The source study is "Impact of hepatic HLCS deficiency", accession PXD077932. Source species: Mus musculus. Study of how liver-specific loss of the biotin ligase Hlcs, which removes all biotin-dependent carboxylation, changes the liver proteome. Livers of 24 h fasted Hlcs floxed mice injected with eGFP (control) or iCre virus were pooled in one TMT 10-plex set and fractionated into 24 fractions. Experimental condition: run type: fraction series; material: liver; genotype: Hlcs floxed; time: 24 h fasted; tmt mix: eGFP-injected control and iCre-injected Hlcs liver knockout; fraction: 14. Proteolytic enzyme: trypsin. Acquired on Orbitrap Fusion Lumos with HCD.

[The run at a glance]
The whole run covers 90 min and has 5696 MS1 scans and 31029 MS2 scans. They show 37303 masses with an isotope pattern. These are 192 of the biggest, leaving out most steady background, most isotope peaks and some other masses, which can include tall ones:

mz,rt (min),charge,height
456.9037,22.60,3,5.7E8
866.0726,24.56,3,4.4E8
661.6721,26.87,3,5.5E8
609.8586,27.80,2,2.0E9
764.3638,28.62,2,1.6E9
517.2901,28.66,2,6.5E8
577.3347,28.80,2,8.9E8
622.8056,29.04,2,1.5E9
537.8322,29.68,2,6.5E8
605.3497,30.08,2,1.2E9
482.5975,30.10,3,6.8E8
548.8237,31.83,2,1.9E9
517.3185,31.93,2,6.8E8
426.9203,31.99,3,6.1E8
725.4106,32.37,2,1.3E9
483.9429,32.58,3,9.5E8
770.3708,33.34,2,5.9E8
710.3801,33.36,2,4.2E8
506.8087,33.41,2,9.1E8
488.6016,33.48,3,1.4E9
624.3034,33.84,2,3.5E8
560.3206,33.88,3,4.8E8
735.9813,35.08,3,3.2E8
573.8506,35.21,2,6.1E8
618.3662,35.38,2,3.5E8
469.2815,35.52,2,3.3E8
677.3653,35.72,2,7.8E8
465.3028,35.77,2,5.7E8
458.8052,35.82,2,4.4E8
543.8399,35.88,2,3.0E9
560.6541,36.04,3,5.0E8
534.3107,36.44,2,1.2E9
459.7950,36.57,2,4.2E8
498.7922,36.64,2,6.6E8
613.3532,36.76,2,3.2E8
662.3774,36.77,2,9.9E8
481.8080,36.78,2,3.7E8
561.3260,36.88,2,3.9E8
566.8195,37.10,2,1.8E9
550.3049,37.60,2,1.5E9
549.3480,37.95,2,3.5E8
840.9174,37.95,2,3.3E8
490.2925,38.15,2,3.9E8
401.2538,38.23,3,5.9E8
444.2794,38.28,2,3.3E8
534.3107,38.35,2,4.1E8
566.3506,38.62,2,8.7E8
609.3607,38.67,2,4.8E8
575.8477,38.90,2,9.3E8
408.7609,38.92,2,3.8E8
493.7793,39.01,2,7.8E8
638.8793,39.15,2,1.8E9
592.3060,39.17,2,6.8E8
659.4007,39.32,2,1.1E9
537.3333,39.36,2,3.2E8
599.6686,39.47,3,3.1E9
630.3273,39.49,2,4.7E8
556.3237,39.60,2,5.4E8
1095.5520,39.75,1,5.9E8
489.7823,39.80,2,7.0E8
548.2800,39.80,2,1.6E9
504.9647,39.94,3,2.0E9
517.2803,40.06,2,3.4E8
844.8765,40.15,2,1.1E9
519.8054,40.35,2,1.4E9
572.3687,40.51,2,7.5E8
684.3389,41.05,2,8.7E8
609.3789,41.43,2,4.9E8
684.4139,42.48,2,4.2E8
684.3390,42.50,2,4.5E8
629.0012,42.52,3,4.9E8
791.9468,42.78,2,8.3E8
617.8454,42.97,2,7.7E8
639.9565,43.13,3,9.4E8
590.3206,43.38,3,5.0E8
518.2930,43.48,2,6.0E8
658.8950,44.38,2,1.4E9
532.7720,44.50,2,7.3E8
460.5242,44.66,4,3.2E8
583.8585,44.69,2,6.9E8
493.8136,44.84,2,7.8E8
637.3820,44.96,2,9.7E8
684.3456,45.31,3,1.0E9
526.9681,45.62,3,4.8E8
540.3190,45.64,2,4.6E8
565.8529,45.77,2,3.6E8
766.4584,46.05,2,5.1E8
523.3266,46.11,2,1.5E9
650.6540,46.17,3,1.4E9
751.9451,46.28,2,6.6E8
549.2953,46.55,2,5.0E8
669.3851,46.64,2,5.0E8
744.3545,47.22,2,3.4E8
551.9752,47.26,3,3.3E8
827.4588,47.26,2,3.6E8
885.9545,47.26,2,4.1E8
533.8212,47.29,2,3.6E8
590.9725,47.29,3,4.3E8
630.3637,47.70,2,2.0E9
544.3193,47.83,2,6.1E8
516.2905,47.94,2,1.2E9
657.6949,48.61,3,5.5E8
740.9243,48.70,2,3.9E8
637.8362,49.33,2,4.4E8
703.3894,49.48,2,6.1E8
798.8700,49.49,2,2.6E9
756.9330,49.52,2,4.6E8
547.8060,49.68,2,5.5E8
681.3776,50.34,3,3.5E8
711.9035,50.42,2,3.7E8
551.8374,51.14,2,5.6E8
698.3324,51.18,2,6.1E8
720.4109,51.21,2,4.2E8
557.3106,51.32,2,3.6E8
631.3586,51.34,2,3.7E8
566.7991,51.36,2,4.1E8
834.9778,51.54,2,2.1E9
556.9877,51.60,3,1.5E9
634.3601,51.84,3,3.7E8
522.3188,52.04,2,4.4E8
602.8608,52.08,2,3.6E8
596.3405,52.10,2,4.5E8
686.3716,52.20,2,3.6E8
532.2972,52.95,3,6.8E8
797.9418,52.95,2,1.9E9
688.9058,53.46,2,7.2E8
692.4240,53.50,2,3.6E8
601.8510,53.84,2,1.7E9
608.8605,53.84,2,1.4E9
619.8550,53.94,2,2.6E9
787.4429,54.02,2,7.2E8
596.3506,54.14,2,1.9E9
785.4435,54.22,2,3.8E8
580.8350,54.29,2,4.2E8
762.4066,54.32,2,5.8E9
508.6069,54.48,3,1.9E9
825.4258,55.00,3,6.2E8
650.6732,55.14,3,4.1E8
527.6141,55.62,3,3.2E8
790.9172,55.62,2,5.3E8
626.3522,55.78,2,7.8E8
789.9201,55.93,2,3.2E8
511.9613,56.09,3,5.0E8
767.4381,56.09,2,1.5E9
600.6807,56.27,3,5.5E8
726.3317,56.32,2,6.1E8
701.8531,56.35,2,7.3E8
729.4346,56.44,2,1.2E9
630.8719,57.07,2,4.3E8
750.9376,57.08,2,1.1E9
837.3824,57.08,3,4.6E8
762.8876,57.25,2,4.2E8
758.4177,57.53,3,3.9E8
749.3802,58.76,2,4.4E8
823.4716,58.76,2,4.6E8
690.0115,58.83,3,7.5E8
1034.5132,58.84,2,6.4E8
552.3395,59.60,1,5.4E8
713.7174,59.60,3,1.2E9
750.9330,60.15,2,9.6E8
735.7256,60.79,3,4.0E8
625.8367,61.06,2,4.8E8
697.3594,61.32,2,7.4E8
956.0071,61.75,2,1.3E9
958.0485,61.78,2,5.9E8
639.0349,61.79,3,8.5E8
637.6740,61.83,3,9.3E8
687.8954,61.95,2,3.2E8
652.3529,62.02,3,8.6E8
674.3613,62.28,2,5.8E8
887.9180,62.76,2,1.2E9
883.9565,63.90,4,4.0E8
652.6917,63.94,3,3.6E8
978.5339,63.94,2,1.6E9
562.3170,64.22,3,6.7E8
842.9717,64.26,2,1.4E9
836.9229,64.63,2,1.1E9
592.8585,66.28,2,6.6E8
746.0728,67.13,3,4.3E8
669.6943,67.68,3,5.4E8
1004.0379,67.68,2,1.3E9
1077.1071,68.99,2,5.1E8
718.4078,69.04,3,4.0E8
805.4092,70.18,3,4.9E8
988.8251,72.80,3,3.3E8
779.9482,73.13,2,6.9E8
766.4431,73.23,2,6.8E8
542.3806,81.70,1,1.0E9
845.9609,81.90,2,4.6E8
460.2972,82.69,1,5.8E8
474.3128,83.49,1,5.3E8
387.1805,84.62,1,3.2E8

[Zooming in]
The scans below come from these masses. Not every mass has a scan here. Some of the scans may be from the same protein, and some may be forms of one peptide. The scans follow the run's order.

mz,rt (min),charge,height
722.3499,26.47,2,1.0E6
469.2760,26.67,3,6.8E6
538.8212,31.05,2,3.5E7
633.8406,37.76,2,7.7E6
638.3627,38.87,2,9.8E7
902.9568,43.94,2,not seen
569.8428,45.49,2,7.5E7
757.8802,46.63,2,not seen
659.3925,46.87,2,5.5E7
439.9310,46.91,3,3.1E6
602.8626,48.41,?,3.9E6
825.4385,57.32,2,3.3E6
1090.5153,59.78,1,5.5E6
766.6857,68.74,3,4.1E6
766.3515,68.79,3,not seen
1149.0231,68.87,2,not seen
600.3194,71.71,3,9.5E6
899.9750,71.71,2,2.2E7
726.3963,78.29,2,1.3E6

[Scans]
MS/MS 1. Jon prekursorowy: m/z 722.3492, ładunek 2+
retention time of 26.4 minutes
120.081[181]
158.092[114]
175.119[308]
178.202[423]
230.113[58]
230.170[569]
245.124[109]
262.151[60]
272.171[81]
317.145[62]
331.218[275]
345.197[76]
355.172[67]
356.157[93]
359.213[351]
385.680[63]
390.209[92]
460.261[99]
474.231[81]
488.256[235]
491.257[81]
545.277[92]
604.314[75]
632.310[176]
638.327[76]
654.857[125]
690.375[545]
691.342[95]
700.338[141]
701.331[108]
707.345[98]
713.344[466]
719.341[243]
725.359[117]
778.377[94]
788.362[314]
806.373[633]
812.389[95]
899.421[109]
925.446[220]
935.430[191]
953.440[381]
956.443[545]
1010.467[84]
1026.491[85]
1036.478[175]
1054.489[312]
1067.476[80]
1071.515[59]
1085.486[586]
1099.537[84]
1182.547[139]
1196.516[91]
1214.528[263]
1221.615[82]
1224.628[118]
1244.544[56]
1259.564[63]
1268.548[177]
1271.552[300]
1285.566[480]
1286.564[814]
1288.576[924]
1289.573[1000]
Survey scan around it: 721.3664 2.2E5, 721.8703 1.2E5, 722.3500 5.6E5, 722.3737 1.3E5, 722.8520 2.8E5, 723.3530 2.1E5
Assigned peaks: y1 +R at 175.12, y2 +S at 262.15, y3 +Q at 390.21, y4 +T at 491.26, y5 +F at 638.33, y6 +S at 725.36, y7 +S at 812.39, y8 +S at 899.42, y9 +G at 956.44, y10 +E at 1085.49, b1 +(+229.16)-E at 359.21, b2 +E at 488.26, b3 +G at 545.28, b4 +S at 632.31, b5 +S at 719.34, b6 +S at 806.37, b7 +F at 953.44, b8 +T at 1054.49, b9 +Q at 1182.55, y1-NH3 at 158.09, y2-NH3 at 245.12, y4-NH3 at 474.23, y6-H2O at 707.35, y10-H2O at 1067.48, b5-H2O at 701.33, b6-H2O at 788.36, b7-H2O at 935.43, b8-H2O at 1036.48, a1 at 331.22, a2 at 460.26, a4 at 604.31, a5 at 691.34, a6 at 778.38, a7 at 925.45, a8 at 1026.49, precursor-H2O++ at 713.34, TQ internal at 230.11, TQS internal at 317.15, imm. F at 120.08, tag ion at 230.17
Candidate sequences:
1) (+229.16)-EEGSSSFTQSR (prob. 0.99)
Source protein: Semaphorin-4G (Sema4g, Q9WUH7)

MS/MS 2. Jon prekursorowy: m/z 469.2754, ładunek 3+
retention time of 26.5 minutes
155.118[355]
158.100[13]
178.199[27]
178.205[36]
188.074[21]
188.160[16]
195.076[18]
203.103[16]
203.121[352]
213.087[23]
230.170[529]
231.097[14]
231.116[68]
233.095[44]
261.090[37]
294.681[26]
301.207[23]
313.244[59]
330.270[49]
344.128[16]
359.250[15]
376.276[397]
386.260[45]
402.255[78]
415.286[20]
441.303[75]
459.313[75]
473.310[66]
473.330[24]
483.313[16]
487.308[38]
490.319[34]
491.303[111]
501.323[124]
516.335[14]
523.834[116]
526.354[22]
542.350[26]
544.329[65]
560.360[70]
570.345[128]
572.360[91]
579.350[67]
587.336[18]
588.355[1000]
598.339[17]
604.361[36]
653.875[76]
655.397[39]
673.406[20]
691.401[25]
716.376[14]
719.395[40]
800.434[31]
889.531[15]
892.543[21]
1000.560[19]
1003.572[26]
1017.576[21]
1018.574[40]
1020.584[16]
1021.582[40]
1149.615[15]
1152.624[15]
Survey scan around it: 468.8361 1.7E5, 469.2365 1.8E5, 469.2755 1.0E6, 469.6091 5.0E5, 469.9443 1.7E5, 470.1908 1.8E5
Assigned peaks: y1 +K(+229.16) at 376.28, y2 +N at 490.32, y3 +N at 604.36, b1 +(+229.16)-A at 301.21, b2 +T at 402.26, b3 +V at 501.32, b4 +A at 572.36, b5 +T at 673.41, y1-NH3 at 359.25, y3-NH3 at 587.34, y4-NH3 at 716.38, b3-H2O at 483.31, b5-H2O at 655.40, a3 at 473.33, tag ion at 230.17
Candidate sequences:
1) (+229.16)-ATVATENNK(+229.16) (prob. 0.95)
Source protein: E3 ubiquitin-protein ligase UBR5 (Ubr5, Q80TP3)

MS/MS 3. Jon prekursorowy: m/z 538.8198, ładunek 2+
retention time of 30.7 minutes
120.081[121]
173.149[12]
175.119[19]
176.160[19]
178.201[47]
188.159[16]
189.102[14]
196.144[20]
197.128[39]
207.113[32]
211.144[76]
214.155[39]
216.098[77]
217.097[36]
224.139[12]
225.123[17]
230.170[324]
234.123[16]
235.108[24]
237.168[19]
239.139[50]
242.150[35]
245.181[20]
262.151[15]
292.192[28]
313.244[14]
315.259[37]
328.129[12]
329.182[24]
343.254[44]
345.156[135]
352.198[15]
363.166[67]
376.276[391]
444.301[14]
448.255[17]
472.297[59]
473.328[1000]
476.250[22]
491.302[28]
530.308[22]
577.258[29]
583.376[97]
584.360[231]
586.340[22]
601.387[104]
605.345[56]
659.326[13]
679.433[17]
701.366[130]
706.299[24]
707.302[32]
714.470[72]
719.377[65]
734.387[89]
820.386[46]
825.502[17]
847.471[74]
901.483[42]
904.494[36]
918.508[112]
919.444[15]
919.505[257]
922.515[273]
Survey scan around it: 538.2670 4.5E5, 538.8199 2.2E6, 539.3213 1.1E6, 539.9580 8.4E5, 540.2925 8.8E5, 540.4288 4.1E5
Assigned peaks: y1 +K(+229.16) at 376.28, y2 +P at 473.33, y3 +Q at 601.39, y4 +I at 714.47, b2 +FS at 235.11, b3 +Q at 363.17, b4 +I at 476.25, b6 +QP at 701.37, y3-H2O at 583.38, y3-NH3 at 584.36, y5-NH3 at 825.50, b2-H2O at 217.10, b3-H2O at 345.16, a2 at 207.11, a4 at 448.26, precursor-NH3++ at 530.31, QI-CO internal at 214.16, SQ internal at 216.10, QI internal at 242.15, SQI internal at 329.18, imm. F at 120.08, tag ion at 230.17
Candidate sequences:
1) FSQIQPK(+229.16) (prob. 0.98)
Source protein: Acetoacetyl-CoA synthetase (Aacs, Q9D2R0)

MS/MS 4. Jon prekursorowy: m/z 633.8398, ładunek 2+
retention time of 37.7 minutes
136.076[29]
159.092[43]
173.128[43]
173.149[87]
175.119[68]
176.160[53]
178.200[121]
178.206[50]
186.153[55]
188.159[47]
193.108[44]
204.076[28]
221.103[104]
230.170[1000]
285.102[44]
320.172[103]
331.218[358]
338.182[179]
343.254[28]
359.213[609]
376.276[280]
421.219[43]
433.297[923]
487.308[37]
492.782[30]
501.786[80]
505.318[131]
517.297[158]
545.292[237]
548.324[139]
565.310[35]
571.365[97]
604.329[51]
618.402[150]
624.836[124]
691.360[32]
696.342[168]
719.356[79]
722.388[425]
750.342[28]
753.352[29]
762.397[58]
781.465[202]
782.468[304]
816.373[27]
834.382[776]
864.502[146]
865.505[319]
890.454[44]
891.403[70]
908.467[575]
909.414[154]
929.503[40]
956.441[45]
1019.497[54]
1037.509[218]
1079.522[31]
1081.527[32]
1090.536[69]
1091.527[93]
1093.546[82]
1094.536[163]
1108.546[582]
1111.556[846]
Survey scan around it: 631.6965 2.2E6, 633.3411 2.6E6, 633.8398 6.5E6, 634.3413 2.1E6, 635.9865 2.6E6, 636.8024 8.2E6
Assigned peaks: y1 +K(+229.16) at 376.28, y2 +G at 433.30, y3 +D at 548.32, y5 +SS at 722.39, y6 +W at 908.47, b1 +(+229.16)-E at 359.21, b2 +W at 545.29, b4 +SS at 719.36, b5 +D at 834.38, b6 +G at 891.40, y6-H2O at 890.45, b5-H2O at 816.37, a1 at 331.22, a2 at 517.30, a3 at 604.33, a4 at 691.36, precursor-H2O++ at 624.84, imm. W at 159.09, tag ion at 230.17
Candidate sequences:
1) (+229.16)-EWSSDGK(+229.16) (prob. 0.95)
Source protein: Isoform 2 of Leukemia inhibitory factor receptor (Lifr, P42703-2) (or a close relative)

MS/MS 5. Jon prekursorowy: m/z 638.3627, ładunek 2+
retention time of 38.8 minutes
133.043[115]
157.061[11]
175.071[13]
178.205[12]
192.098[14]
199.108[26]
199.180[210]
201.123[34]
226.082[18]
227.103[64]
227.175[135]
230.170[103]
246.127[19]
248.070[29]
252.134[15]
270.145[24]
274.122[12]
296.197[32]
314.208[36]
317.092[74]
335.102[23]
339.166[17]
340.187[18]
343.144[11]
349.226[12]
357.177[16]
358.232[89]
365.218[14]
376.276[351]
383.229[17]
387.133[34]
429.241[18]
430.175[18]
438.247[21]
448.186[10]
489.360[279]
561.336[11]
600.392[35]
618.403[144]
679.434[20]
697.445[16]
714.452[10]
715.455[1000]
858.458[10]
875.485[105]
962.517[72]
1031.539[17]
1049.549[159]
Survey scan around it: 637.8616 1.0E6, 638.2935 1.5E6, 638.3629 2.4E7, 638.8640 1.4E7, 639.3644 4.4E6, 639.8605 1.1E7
Assigned peaks: y1 +K(+229.16) at 376.28, y2 +I at 489.36, y3 +E at 618.40, y4 +P at 715.46, y4++ at 358.23, y5 +C(+57.02) at 875.49, y5++ at 438.25, y6 +S at 962.52, y7 +S at 1049.55, b2 +IL at 227.18, b3 +S at 314.21, y3-H2O at 600.39, y4-H2O at 697.45, y4-H2O++ at 349.23, y5-NH3 at 858.46, y5-H2O++ at 429.24, y7-H2O at 1031.54, b3-H2O at 296.20, b4-H2O at 383.23, a2 at 199.18, SS-H2O internal at 157.06, SS internal at 175.07, PE-CO internal at 199.11, LS internal at 201.12, PE internal at 227.10, SC(+57.02) internal at 248.07, SSC(+57.02)-H2O internal at 317.09, SSC(+57.02) internal at 335.10, PEI internal at 340.19, C(+57.02)PE internal at 387.13, LSSC(+57.02) internal at 448.19, imm. C(cam) at 133.04, tag ion at 230.17
Candidate sequences:
1) ILSSC(+57.02)PEIK(+229.16) (prob. 0.99)
Source protein: Pyridoxal phosphate homeostasis protein (Plpbp, Q9Z2Y8)

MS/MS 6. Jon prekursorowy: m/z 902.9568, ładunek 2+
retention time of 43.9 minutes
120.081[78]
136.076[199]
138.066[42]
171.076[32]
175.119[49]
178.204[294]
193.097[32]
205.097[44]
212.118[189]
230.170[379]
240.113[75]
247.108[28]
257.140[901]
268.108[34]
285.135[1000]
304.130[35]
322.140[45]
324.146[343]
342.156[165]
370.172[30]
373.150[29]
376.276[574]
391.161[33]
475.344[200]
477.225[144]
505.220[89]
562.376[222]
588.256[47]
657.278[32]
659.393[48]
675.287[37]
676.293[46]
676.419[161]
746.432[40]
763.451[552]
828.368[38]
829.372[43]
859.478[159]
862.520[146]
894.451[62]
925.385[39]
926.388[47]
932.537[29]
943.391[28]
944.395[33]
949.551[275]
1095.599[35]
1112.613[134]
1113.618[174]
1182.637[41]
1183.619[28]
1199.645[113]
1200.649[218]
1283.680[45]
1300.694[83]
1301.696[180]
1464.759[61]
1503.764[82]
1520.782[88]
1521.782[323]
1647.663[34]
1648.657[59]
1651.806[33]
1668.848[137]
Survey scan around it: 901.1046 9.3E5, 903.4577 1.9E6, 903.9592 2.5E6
Assigned peaks: y1 +K(+229.16) at 376.28, y2 +V at 475.34, y3 +S at 562.38, y4 +N at 676.42, y5 +S at 763.45, y6 +V at 862.52, y7 +S at 949.55, y8 +Y at 1112.61, y9 +S at 1199.65, y10 +T at 1300.69, y12 +GY at 1520.78, b2 +HF at 285.14, b3 +G at 342.16, b4 +Y at 505.22, b8 at 943.39, y4-NH3 at 659.39, y5-NH3 at 746.43, y10-NH3 at 1283.68, y12-NH3 at 1503.76, b3-H2O at 324.15, b5-H2O at 588.26, b6-H2O at 675.29, b8-H2O at 925.39, b12-NH3++ at 657.28, a2 at 257.14, a4 at 477.23, precursor-NH3++ at 894.45, FG internal at 205.10, GYT-H2O internal at 304.13, GYT internal at 322.14, imm. F at 120.08, imm. Y at 136.08, tag ion at 230.17, b8 M+1 at 944.40, y8 M+1 at 1113.62
Candidate sequences:
1) HFGYTSYSVSNSVK(+229.16) (prob. 0.99)
Source protein: Cathepsin B (Ctsb, P10605)

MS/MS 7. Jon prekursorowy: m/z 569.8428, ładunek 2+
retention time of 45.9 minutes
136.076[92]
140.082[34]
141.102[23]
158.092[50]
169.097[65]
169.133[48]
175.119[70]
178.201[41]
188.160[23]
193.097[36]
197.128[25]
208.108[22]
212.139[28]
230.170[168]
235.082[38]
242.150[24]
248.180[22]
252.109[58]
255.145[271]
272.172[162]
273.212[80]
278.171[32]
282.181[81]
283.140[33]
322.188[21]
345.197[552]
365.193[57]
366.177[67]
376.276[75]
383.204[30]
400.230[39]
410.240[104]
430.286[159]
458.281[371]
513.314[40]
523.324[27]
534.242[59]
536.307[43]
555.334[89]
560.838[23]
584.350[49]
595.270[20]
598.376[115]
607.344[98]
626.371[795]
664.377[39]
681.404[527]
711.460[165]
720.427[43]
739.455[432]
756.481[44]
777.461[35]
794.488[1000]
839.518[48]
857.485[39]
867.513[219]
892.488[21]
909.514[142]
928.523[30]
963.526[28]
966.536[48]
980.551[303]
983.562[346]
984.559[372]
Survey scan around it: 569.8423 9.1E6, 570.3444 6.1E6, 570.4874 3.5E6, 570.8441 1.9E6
Assigned peaks: y1 +R at 175.12, y2 +P at 272.17, y3 +Q at 400.23, y4 +I at 513.31, y5 +A at 584.35, y6 +P at 681.40, y7 +L at 794.49, b1 +(+229.16)-D at 345.20, b2 +L at 458.28, b3 +P at 555.33, b4 +A at 626.37, b5 +I at 739.46, b6 +Q at 867.51, y1-NH3 at 158.09, y2-NH3 at 255.15, y3-NH3 at 383.20, y6-NH3 at 664.38, y7-NH3 at 777.46, a2 at 430.29, a4 at 598.38, a5 at 711.46, a6 at 839.52, precursor-H2O++ at 560.84, PA-CO internal at 141.10, PA internal at 169.10, IQ internal at 242.15, LPA internal at 282.18, PAIQ internal at 410.24, tag ion at 230.17
Candidate sequences:
1) (+229.16)-DLPAIQPR (prob. 0.99)
Source protein: Pyridoxal phosphate homeostasis protein (Plpbp, Q9Z2Y8)

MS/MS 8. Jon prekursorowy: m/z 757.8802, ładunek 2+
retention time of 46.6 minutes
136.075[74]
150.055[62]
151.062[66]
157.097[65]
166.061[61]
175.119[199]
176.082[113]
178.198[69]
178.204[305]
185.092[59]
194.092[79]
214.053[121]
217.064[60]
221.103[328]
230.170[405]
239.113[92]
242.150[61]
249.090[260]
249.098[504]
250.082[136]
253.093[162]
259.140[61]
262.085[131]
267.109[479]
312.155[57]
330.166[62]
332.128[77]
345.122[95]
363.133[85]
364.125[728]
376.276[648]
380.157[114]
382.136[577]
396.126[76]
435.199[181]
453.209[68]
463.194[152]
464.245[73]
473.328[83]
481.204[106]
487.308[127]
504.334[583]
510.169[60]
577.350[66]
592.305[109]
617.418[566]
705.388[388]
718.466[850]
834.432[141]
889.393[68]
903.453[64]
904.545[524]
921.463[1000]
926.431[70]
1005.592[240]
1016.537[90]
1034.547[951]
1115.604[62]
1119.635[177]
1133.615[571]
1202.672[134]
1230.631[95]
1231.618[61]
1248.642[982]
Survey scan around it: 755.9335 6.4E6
Assigned peaks: y1 +R at 175.12, y4 +TST at 464.25, y5 +Q at 592.31, y6 +L at 705.39, y7 +E at 834.43, y8 +S at 921.46, y9 +L at 1034.55, y10 +V at 1133.62, y11 +D at 1248.64, b2 +EH at 267.11, b3 +D at 382.14, b4 +V at 481.20, y2-NH3 at 259.14, y8-H2O at 903.45, y9-H2O at 1016.54, y10-H2O at 1115.60, y11-H2O at 1230.63, y11-NH3 at 1231.62, b2-H2O at 249.10, b3-H2O at 364.13, b4-H2O at 463.19, a2 at 239.11, a4 at 453.21, LQ internal at 242.15, HD internal at 253.09, LSE-H2O internal at 312.16, LSE internal at 330.17
Candidate sequences:
1) EHDVLSELQTSTR (prob. 0.90)
Source protein: Protein mono-ADP-ribosyltransferase PARP9 (Parp9, Q8CAS9)

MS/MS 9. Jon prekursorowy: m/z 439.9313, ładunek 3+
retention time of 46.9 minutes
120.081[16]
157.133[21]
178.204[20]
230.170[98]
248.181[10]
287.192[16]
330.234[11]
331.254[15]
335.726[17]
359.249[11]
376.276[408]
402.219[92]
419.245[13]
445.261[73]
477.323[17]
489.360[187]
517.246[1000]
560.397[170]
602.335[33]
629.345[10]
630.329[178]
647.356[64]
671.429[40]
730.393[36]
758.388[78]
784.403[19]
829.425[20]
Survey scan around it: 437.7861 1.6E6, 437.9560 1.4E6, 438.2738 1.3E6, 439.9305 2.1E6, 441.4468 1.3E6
Assigned peaks: y1 +K(+229.16) at 376.28, y2 +I at 489.36, y3 +A at 560.40, b1 +(+229.16)-G at 287.19, b2 +D at 402.22, b3 +D at 517.25, b4 +L at 630.33, b5 +Q at 758.39, b6 +A at 829.43, y1-NH3 at 359.25, y4-NH3 at 671.43, a4 at 602.34, a5 at 730.39, tag ion at 230.17
Candidate sequences:
1) (+229.16)-GDDLQAIK(+229.16) (prob. 0.99)
Source protein: Heterogeneous nuclear ribonucleoproteins C1/C2 (Hnrnpc, Q9Z204)

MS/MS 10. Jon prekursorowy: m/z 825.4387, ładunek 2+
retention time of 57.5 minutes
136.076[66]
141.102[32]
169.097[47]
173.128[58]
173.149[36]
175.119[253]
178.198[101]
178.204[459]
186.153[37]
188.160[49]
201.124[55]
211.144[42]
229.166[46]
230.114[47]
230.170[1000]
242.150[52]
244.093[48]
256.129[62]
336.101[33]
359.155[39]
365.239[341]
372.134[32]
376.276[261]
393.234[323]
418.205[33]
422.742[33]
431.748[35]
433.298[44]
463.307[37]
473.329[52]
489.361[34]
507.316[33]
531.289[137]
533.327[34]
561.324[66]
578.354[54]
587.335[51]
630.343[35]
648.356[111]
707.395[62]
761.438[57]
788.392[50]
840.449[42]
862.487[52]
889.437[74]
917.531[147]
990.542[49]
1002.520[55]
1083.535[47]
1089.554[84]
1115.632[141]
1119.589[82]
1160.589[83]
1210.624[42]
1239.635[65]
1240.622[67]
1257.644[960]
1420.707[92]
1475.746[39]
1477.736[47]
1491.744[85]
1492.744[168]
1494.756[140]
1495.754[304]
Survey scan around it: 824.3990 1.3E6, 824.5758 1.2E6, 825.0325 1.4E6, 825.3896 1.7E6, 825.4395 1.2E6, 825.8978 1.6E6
Assigned peaks: y1 +R at 175.12, y3 +QD at 418.21, y4 +L at 531.29, y6 +QE at 788.39, y7 +T at 889.44, y8 +L at 1002.52, y9 +S at 1089.55, y10 +A at 1160.59, y11 +P at 1257.64, b1 +(+229.16)-Y at 393.23, b3 +PA at 561.32, b4 +S at 648.36, b5 +L at 761.44, b6 +T at 862.49, b7 +Q at 990.54, b8 +E at 1119.59, b11 +LQD at 1475.75, y11-H2O at 1239.64, y11-NH3 at 1240.62, b4-H2O at 630.34, a1 at 365.24, a3 at 533.33, PA-CO internal at 141.10, PA internal at 169.10, SL-CO internal at 173.13, SL internal at 201.12, TQ internal at 230.11, LQ internal at 242.15, QD internal at 244.09, PAS internal at 256.13, TQE internal at 359.16, imm. Y at 136.08, tag ion at 230.17
Candidate sequences:
1) (+229.16)-YPASLTQELQDR (prob. 0.99)
Source protein: Protein mono-ADP-ribosyltransferase PARP9 (Parp9, Q8CAS9)

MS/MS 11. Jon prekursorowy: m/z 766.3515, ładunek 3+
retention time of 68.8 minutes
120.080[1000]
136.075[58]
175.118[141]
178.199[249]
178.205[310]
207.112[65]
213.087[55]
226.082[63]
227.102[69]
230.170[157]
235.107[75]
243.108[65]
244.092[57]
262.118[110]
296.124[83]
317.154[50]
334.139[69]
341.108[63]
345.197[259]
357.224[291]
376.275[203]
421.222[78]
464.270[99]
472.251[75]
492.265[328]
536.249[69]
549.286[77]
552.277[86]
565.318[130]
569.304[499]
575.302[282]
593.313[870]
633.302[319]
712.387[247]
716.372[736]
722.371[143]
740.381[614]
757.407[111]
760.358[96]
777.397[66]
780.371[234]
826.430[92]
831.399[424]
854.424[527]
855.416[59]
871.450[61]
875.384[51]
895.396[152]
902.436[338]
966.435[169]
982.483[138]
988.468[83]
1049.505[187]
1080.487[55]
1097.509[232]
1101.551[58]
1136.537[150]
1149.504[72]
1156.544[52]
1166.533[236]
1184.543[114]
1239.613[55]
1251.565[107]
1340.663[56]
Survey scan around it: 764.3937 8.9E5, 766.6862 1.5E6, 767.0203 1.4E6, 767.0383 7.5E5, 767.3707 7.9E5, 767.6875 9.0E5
Assigned peaks: y1 +R at 175.12, y3 +M(+15.99)V at 421.22, y4 +D at 536.25, y5 +P at 633.30, y5++ at 317.15, y6 +F at 780.37, y7 +D at 895.40, y8 +A at 966.44, b1 +(+229.16)-D at 345.20, b2 +F at 492.27, b3 +T at 593.31, b4 +F at 740.38, b5 +N at 854.42, b6 +Q at 982.48, b7 +D at 1097.51, b8 +S at 1184.54, y3-CH4SO at 357.22, y4-CH4SO at 472.25, y5-CH4SO at 569.30, y6-CH4SO at 716.37, y7-CH4SO at 831.40, y8-CH4SO at 902.44, y9-CH4SO at 1049.51, y10-CH4SO at 1136.54, y11-CH4SO at 1251.57, b3-H2O at 575.30, b4-H2O at 722.37, b7-NH3 at 1080.49, b8-H2O at 1166.53, a2 at 464.27, a3 at 565.32, a4 at 712.39, a5 at 826.43, a8 at 1156.54, SF-CO internal at 207.11, PD internal at 213.09, SF internal at 235.11, NQ internal at 243.11, QD internal at 244.09, FN internal at 262.12, FAD internal at 334.14, imm. F at 120.08, tag ion at 230.17
Candidate sequences:
1) (+229.16)-DFTFNQDSFADFPDM(+15.99)VR (prob. 0.99)
Source protein: Lysosomal alpha-glucosidase (Gaa, P70699)

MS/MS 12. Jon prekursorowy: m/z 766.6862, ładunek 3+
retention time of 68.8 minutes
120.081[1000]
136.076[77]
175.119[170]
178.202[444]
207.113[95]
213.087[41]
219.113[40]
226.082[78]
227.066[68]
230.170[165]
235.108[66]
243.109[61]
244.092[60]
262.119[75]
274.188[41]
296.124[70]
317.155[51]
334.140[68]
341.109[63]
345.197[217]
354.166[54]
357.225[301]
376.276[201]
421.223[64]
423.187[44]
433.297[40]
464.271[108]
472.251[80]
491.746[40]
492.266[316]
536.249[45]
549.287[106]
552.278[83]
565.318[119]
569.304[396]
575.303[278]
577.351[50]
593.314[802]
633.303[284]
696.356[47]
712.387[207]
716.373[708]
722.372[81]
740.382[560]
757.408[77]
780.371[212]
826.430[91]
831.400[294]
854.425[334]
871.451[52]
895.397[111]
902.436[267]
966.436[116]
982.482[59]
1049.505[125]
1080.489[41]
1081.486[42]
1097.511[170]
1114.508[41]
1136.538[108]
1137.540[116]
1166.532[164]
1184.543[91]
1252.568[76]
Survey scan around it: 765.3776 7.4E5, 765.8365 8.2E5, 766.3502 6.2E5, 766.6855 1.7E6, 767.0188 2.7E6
Assigned peaks: y1 +R at 175.12, y2 +V at 274.19, y3 +M(+15.99) at 421.22, y4 +D at 536.25, y5 +P at 633.30, y5++ at 317.16, y6 +F at 780.37, y7 +D at 895.40, y8 +A at 966.44, b1 +(+229.16)-D at 345.20, b2 +F at 492.27, b3 +T at 593.31, b4 +F at 740.38, b5 +N at 854.43, b6 +Q at 982.48, b7 +D at 1097.51, b8 +S at 1184.54, y3-CH4SO at 357.23, y4-CH4SO at 472.25, y5-CH4SO at 569.30, y6-CH4SO at 716.37, y7-CH4SO at 831.40, y8-CH4SO at 902.44, y9-CH4SO at 1049.51, y10-CH4SO at 1136.54, b3-H2O at 575.30, b4-H2O at 722.37, b7-NH3 at 1080.49, b8-H2O at 1166.53, a2 at 464.27, a3 at 565.32, a4 at 712.39, a5 at 826.43, SF-CO internal at 207.11, PD internal at 213.09, FA internal at 219.11, SF internal at 235.11, NQ internal at 243.11, QD internal at 244.09, FN internal at 262.12, FAD internal at 334.14, imm. F at 120.08, tag ion at 230.17, b7-NH3 M+1 at 1081.49, y10-CH4SO M+1 at 1137.54
Candidate sequences:
1) (+229.16)-DFTFNQDSFADFPDM(+15.99)VR with an M+1 precursor (prob. 0.99)
Source protein: Lysosomal alpha-glucosidase (Gaa, P70699)

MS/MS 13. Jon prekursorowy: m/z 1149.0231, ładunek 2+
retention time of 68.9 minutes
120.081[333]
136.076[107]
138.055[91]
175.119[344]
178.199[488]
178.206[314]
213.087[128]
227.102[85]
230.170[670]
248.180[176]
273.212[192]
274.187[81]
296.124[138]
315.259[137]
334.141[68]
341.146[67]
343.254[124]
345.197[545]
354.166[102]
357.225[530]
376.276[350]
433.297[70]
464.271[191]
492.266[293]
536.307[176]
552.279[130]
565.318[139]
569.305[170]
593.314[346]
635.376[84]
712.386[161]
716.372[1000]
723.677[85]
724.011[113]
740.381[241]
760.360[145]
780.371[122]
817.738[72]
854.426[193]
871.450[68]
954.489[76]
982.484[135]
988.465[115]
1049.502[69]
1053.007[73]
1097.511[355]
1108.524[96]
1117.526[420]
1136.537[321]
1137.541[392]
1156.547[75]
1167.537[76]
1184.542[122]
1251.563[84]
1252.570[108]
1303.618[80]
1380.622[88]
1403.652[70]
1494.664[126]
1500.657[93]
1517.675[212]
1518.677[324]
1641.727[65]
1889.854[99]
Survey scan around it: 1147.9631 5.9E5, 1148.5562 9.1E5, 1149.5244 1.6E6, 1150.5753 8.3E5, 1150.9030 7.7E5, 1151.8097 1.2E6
The same neutral mass as scan 11, at another charge and at about the same time. Shared peaks include that scan's b3, b4, b5, b6, b7, b8, y1 and y6.
Assigned peaks: y1 +R at 175.12, y2 +V at 274.19, y6 at 780.37, b1 +(+229.16)-D at 345.20, b2 +F at 492.27, b3 +T at 593.31, b4 +F at 740.38, b5 +N at 854.43, b6 +Q at 982.48, b7 +D at 1097.51, b8 +S at 1184.54, b11 +FAD at 1517.68, y3-CH4SO at 357.23, y5-CH4SO at 569.31, y6-CH4SO at 716.37, y9-CH4SO at 1049.50, y10-CH4SO at 1136.54, y11-CH4SO at 1251.56, b11-NH3 at 1500.66, a2 at 464.27, a3 at 565.32, a4 at 712.39, a6 at 954.49, a8 at 1156.55, FAD internal at 334.14, imm. F at 120.08, tag ion at 230.17, y10-CH4SO M+1 at 1137.54, y11-CH4SO M+1 at 1252.57, b11 M+1 at 1518.68
Candidate sequences:
1) (+229.16)-DFTFNQDSFADFPDM(+15.99)VR (prob. 0.99)
Source protein: Lysosomal alpha-glucosidase (Gaa, P70699)

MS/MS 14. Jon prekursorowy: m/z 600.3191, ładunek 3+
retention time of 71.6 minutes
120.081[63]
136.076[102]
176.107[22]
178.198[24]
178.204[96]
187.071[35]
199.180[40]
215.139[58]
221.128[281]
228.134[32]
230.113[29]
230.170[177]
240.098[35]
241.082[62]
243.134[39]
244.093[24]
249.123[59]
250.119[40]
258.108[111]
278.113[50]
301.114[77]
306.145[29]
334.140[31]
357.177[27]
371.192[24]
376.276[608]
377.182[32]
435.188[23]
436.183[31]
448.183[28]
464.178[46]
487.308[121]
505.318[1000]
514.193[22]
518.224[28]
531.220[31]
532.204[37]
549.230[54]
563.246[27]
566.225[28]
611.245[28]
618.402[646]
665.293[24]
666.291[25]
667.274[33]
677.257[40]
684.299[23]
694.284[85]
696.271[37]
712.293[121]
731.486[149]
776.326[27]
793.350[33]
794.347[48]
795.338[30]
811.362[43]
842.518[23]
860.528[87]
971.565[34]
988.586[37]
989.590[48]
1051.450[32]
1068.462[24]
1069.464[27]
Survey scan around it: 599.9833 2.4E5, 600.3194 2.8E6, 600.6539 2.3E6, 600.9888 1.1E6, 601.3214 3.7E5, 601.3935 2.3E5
Assigned peaks: y1 +K(+229.16) at 376.28, y2 +E at 505.32, y3 +L at 618.40, y4 +L at 731.49, y5 +E at 860.53, y6 +Q at 988.59, b2 +TF at 249.12, b3 +G at 306.15, b4 +E at 435.19, b5 +N at 549.23, b6 +Y at 712.29, b7 +V at 811.36, b9 +QE at 1068.46, y2-H2O at 487.31, y5-H2O at 842.52, y6-NH3 at 971.57, b5-H2O at 531.22, b5-NH3 at 532.20, b6-H2O at 694.28, b7-H2O at 793.35, a2 at 221.13, a6 at 684.30, GE internal at 187.07, EL-CO internal at 215.14, VQ internal at 228.13, QE-CO internal at 230.11, QE-H2O internal at 240.10, EL internal at 243.13, EN internal at 244.09, NY-CO internal at 250.12, QE internal at 258.11, NY internal at 278.11, GEN internal at 301.11, FGE internal at 334.14, VQE internal at 357.18, QEL internal at 371.19, NYV internal at 377.18, FGEN internal at 448.18, GENY internal at 464.18, imm. F at 120.08, imm. Y at 136.08, tag ion at 230.17, b9 M+1 at 1069.46
Candidate sequences:
1) TFGENYVQELLEK(+229.16) (prob. 0.99)
Source protein: Pyridoxal phosphate homeostasis protein (Plpbp, Q9Z2Y8)

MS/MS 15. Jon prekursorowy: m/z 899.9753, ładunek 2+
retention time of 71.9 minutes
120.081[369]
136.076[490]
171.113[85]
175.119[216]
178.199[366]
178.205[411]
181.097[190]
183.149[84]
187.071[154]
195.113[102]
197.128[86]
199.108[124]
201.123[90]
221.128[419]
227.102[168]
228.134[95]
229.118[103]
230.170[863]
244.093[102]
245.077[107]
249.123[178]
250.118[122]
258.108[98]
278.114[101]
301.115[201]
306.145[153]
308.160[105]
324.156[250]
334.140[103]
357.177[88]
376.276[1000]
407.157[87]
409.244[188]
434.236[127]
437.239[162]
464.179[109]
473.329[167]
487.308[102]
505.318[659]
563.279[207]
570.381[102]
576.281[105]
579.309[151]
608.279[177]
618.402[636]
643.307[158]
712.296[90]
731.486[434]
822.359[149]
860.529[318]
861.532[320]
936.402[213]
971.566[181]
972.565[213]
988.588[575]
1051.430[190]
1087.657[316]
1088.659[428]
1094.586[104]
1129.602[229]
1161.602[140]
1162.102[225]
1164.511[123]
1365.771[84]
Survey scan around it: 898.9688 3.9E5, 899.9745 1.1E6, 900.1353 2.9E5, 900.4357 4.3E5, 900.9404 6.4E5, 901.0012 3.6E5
The same neutral mass as scan 14, in a different charge state and at about the same time. Recurring here: scan 14's b3, b6, y1, y2, y3, y4, y5 and y6.
Assigned peaks: y1 +K(+229.16) at 376.28, y2 +E at 505.32, y3 +L at 618.40, y4 +L at 731.49, y5 +E at 860.53, y6 +Q at 988.59, y7 +V at 1087.66, b2 +TF at 249.12, b3 +G at 306.15, b6 +ENY at 712.30, y2-H2O at 487.31, y6-NH3 at 971.57, b9-NH3 at 1051.43, b10-NH3 at 1164.51, a2 at 221.13, GE internal at 187.07, VQ internal at 228.13, EN internal at 244.09, NY-CO internal at 250.12, QE internal at 258.11, NY internal at 278.11, GEN internal at 301.12, FGE internal at 334.14, VQE internal at 357.18, ENY internal at 407.16, GENY internal at 464.18, imm. F at 120.08, imm. Y at 136.08, tag ion at 230.17, y5 M+1 at 861.53, y6-NH3 M+1 at 972.57, y7 M+1 at 1088.66
Candidate sequences:
1) TFGENYVQELLEK(+229.16) (prob. 0.99)
Source protein: Pyridoxal phosphate homeostasis protein (Plpbp, Q9Z2Y8)

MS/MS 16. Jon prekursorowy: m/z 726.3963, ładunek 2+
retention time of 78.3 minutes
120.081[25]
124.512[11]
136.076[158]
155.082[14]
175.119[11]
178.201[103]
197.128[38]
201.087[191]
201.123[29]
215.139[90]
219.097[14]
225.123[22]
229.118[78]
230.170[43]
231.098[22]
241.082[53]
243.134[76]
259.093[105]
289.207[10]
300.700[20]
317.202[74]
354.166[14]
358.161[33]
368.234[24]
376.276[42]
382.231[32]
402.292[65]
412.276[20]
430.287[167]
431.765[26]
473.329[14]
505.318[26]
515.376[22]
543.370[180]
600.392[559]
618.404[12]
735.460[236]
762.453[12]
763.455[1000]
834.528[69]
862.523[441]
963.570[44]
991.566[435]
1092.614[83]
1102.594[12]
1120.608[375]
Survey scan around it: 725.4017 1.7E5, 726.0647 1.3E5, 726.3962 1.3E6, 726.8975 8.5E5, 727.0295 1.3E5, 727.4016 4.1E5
Assigned peaks: y2 +EA at 219.10, b1 +(+229.16)-S at 317.20, b2 +I at 430.29, b3 +I at 543.37, b4 +G at 600.39, b5 +Y at 763.46, b6 +V at 862.52, b7 +E at 991.57, b8 +E at 1120.61, y2-H2O at 201.09, b2-H2O at 412.28, b8-H2O at 1102.59, a1 at 289.21, a2 at 402.29, a3 at 515.38, a5 at 735.46, a6 at 834.53, a7 at 963.57, a8 at 1092.61, VE-CO internal at 201.12, EL-CO internal at 215.14, EL-H2O internal at 225.12, VE internal at 229.12, EE-CO internal at 231.10, EE-H2O internal at 241.08, EL internal at 243.13, EE internal at 259.09, VEE internal at 358.16, imm. Y at 136.08, tag ion at 230.17
Candidate sequences:
1) (+229.16)-SIIGYVEELEA (prob. 0.99)
Source protein: Isoform 2 of Leukemia inhibitory factor receptor (Lifr, P42703-2) (or a close relative)

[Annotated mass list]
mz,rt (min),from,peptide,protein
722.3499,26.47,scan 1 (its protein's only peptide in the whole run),(+229.16)-EEGSSSFTQSR,Sema4g (rests on one peptide)
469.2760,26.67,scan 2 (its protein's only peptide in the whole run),(+229.16)-ATVATENNK(+229.16),Ubr5 (rests on one peptide)
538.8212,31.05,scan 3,FSQIQPK(+229.16),Aacs
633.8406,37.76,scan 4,(+229.16)-EWSSDGK(+229.16),Lifr (or a close relative)
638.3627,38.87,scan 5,ILSSC(+57.02)PEIK(+229.16),Plpbp
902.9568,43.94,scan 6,HFGYTSYSVSNSVK(+229.16),Ctsb
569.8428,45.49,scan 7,(+229.16)-DLPAIQPR,Plpbp
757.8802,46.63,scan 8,EHDVLSELQTSTR,Parp9
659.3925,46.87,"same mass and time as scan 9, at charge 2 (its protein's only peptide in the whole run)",(+229.16)-GDDLQAIK(+229.16),Hnrnpc (rests on one peptide)
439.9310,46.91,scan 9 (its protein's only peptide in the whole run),(+229.16)-GDDLQAIK(+229.16),Hnrnpc (rests on one peptide)
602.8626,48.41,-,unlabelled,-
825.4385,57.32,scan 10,(+229.16)-YPASLTQELQDR,Parp9
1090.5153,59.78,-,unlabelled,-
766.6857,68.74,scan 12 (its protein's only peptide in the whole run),(+229.16)-DFTFNQDSFADFPDM(+15.99)VR with an M+1 precursor,Gaa (rests on one peptide)
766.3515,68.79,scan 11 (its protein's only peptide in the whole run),(+229.16)-DFTFNQDSFADFPDM(+15.99)VR,Gaa (rests on one peptide)
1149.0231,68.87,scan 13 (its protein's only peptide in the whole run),(+229.16)-DFTFNQDSFADFPDM(+15.99)VR,Gaa (rests on one peptide)
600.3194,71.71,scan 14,TFGENYVQELLEK(+229.16),Plpbp
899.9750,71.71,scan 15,TFGENYVQELLEK(+229.16),Plpbp
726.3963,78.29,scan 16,(+229.16)-SIIGYVEELEA,Lifr (or a close relative)

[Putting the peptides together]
- Scans 4 and 16: 2 peptides of Isoform 2 of Leukemia inhibitory factor receptor (Lifr, P42703-2). These scans cover residues 539-545 and 709-719 of its 719 residues. Each could also come from a close relative.
- Scans 5, 7, 14 and 15: 3 peptides of Pyridoxal phosphate homeostasis protein (Plpbp, Q9Z2Y8). These scans cover residues 34-41, 64-76 and 82-90 of its 274 residues.
- Scans 8 and 10: 2 peptides of Protein mono-ADP-ribosyltransferase PARP9 (Parp9, Q8CAS9). These scans cover residues 566-578 and 653-664 of its 866 residues.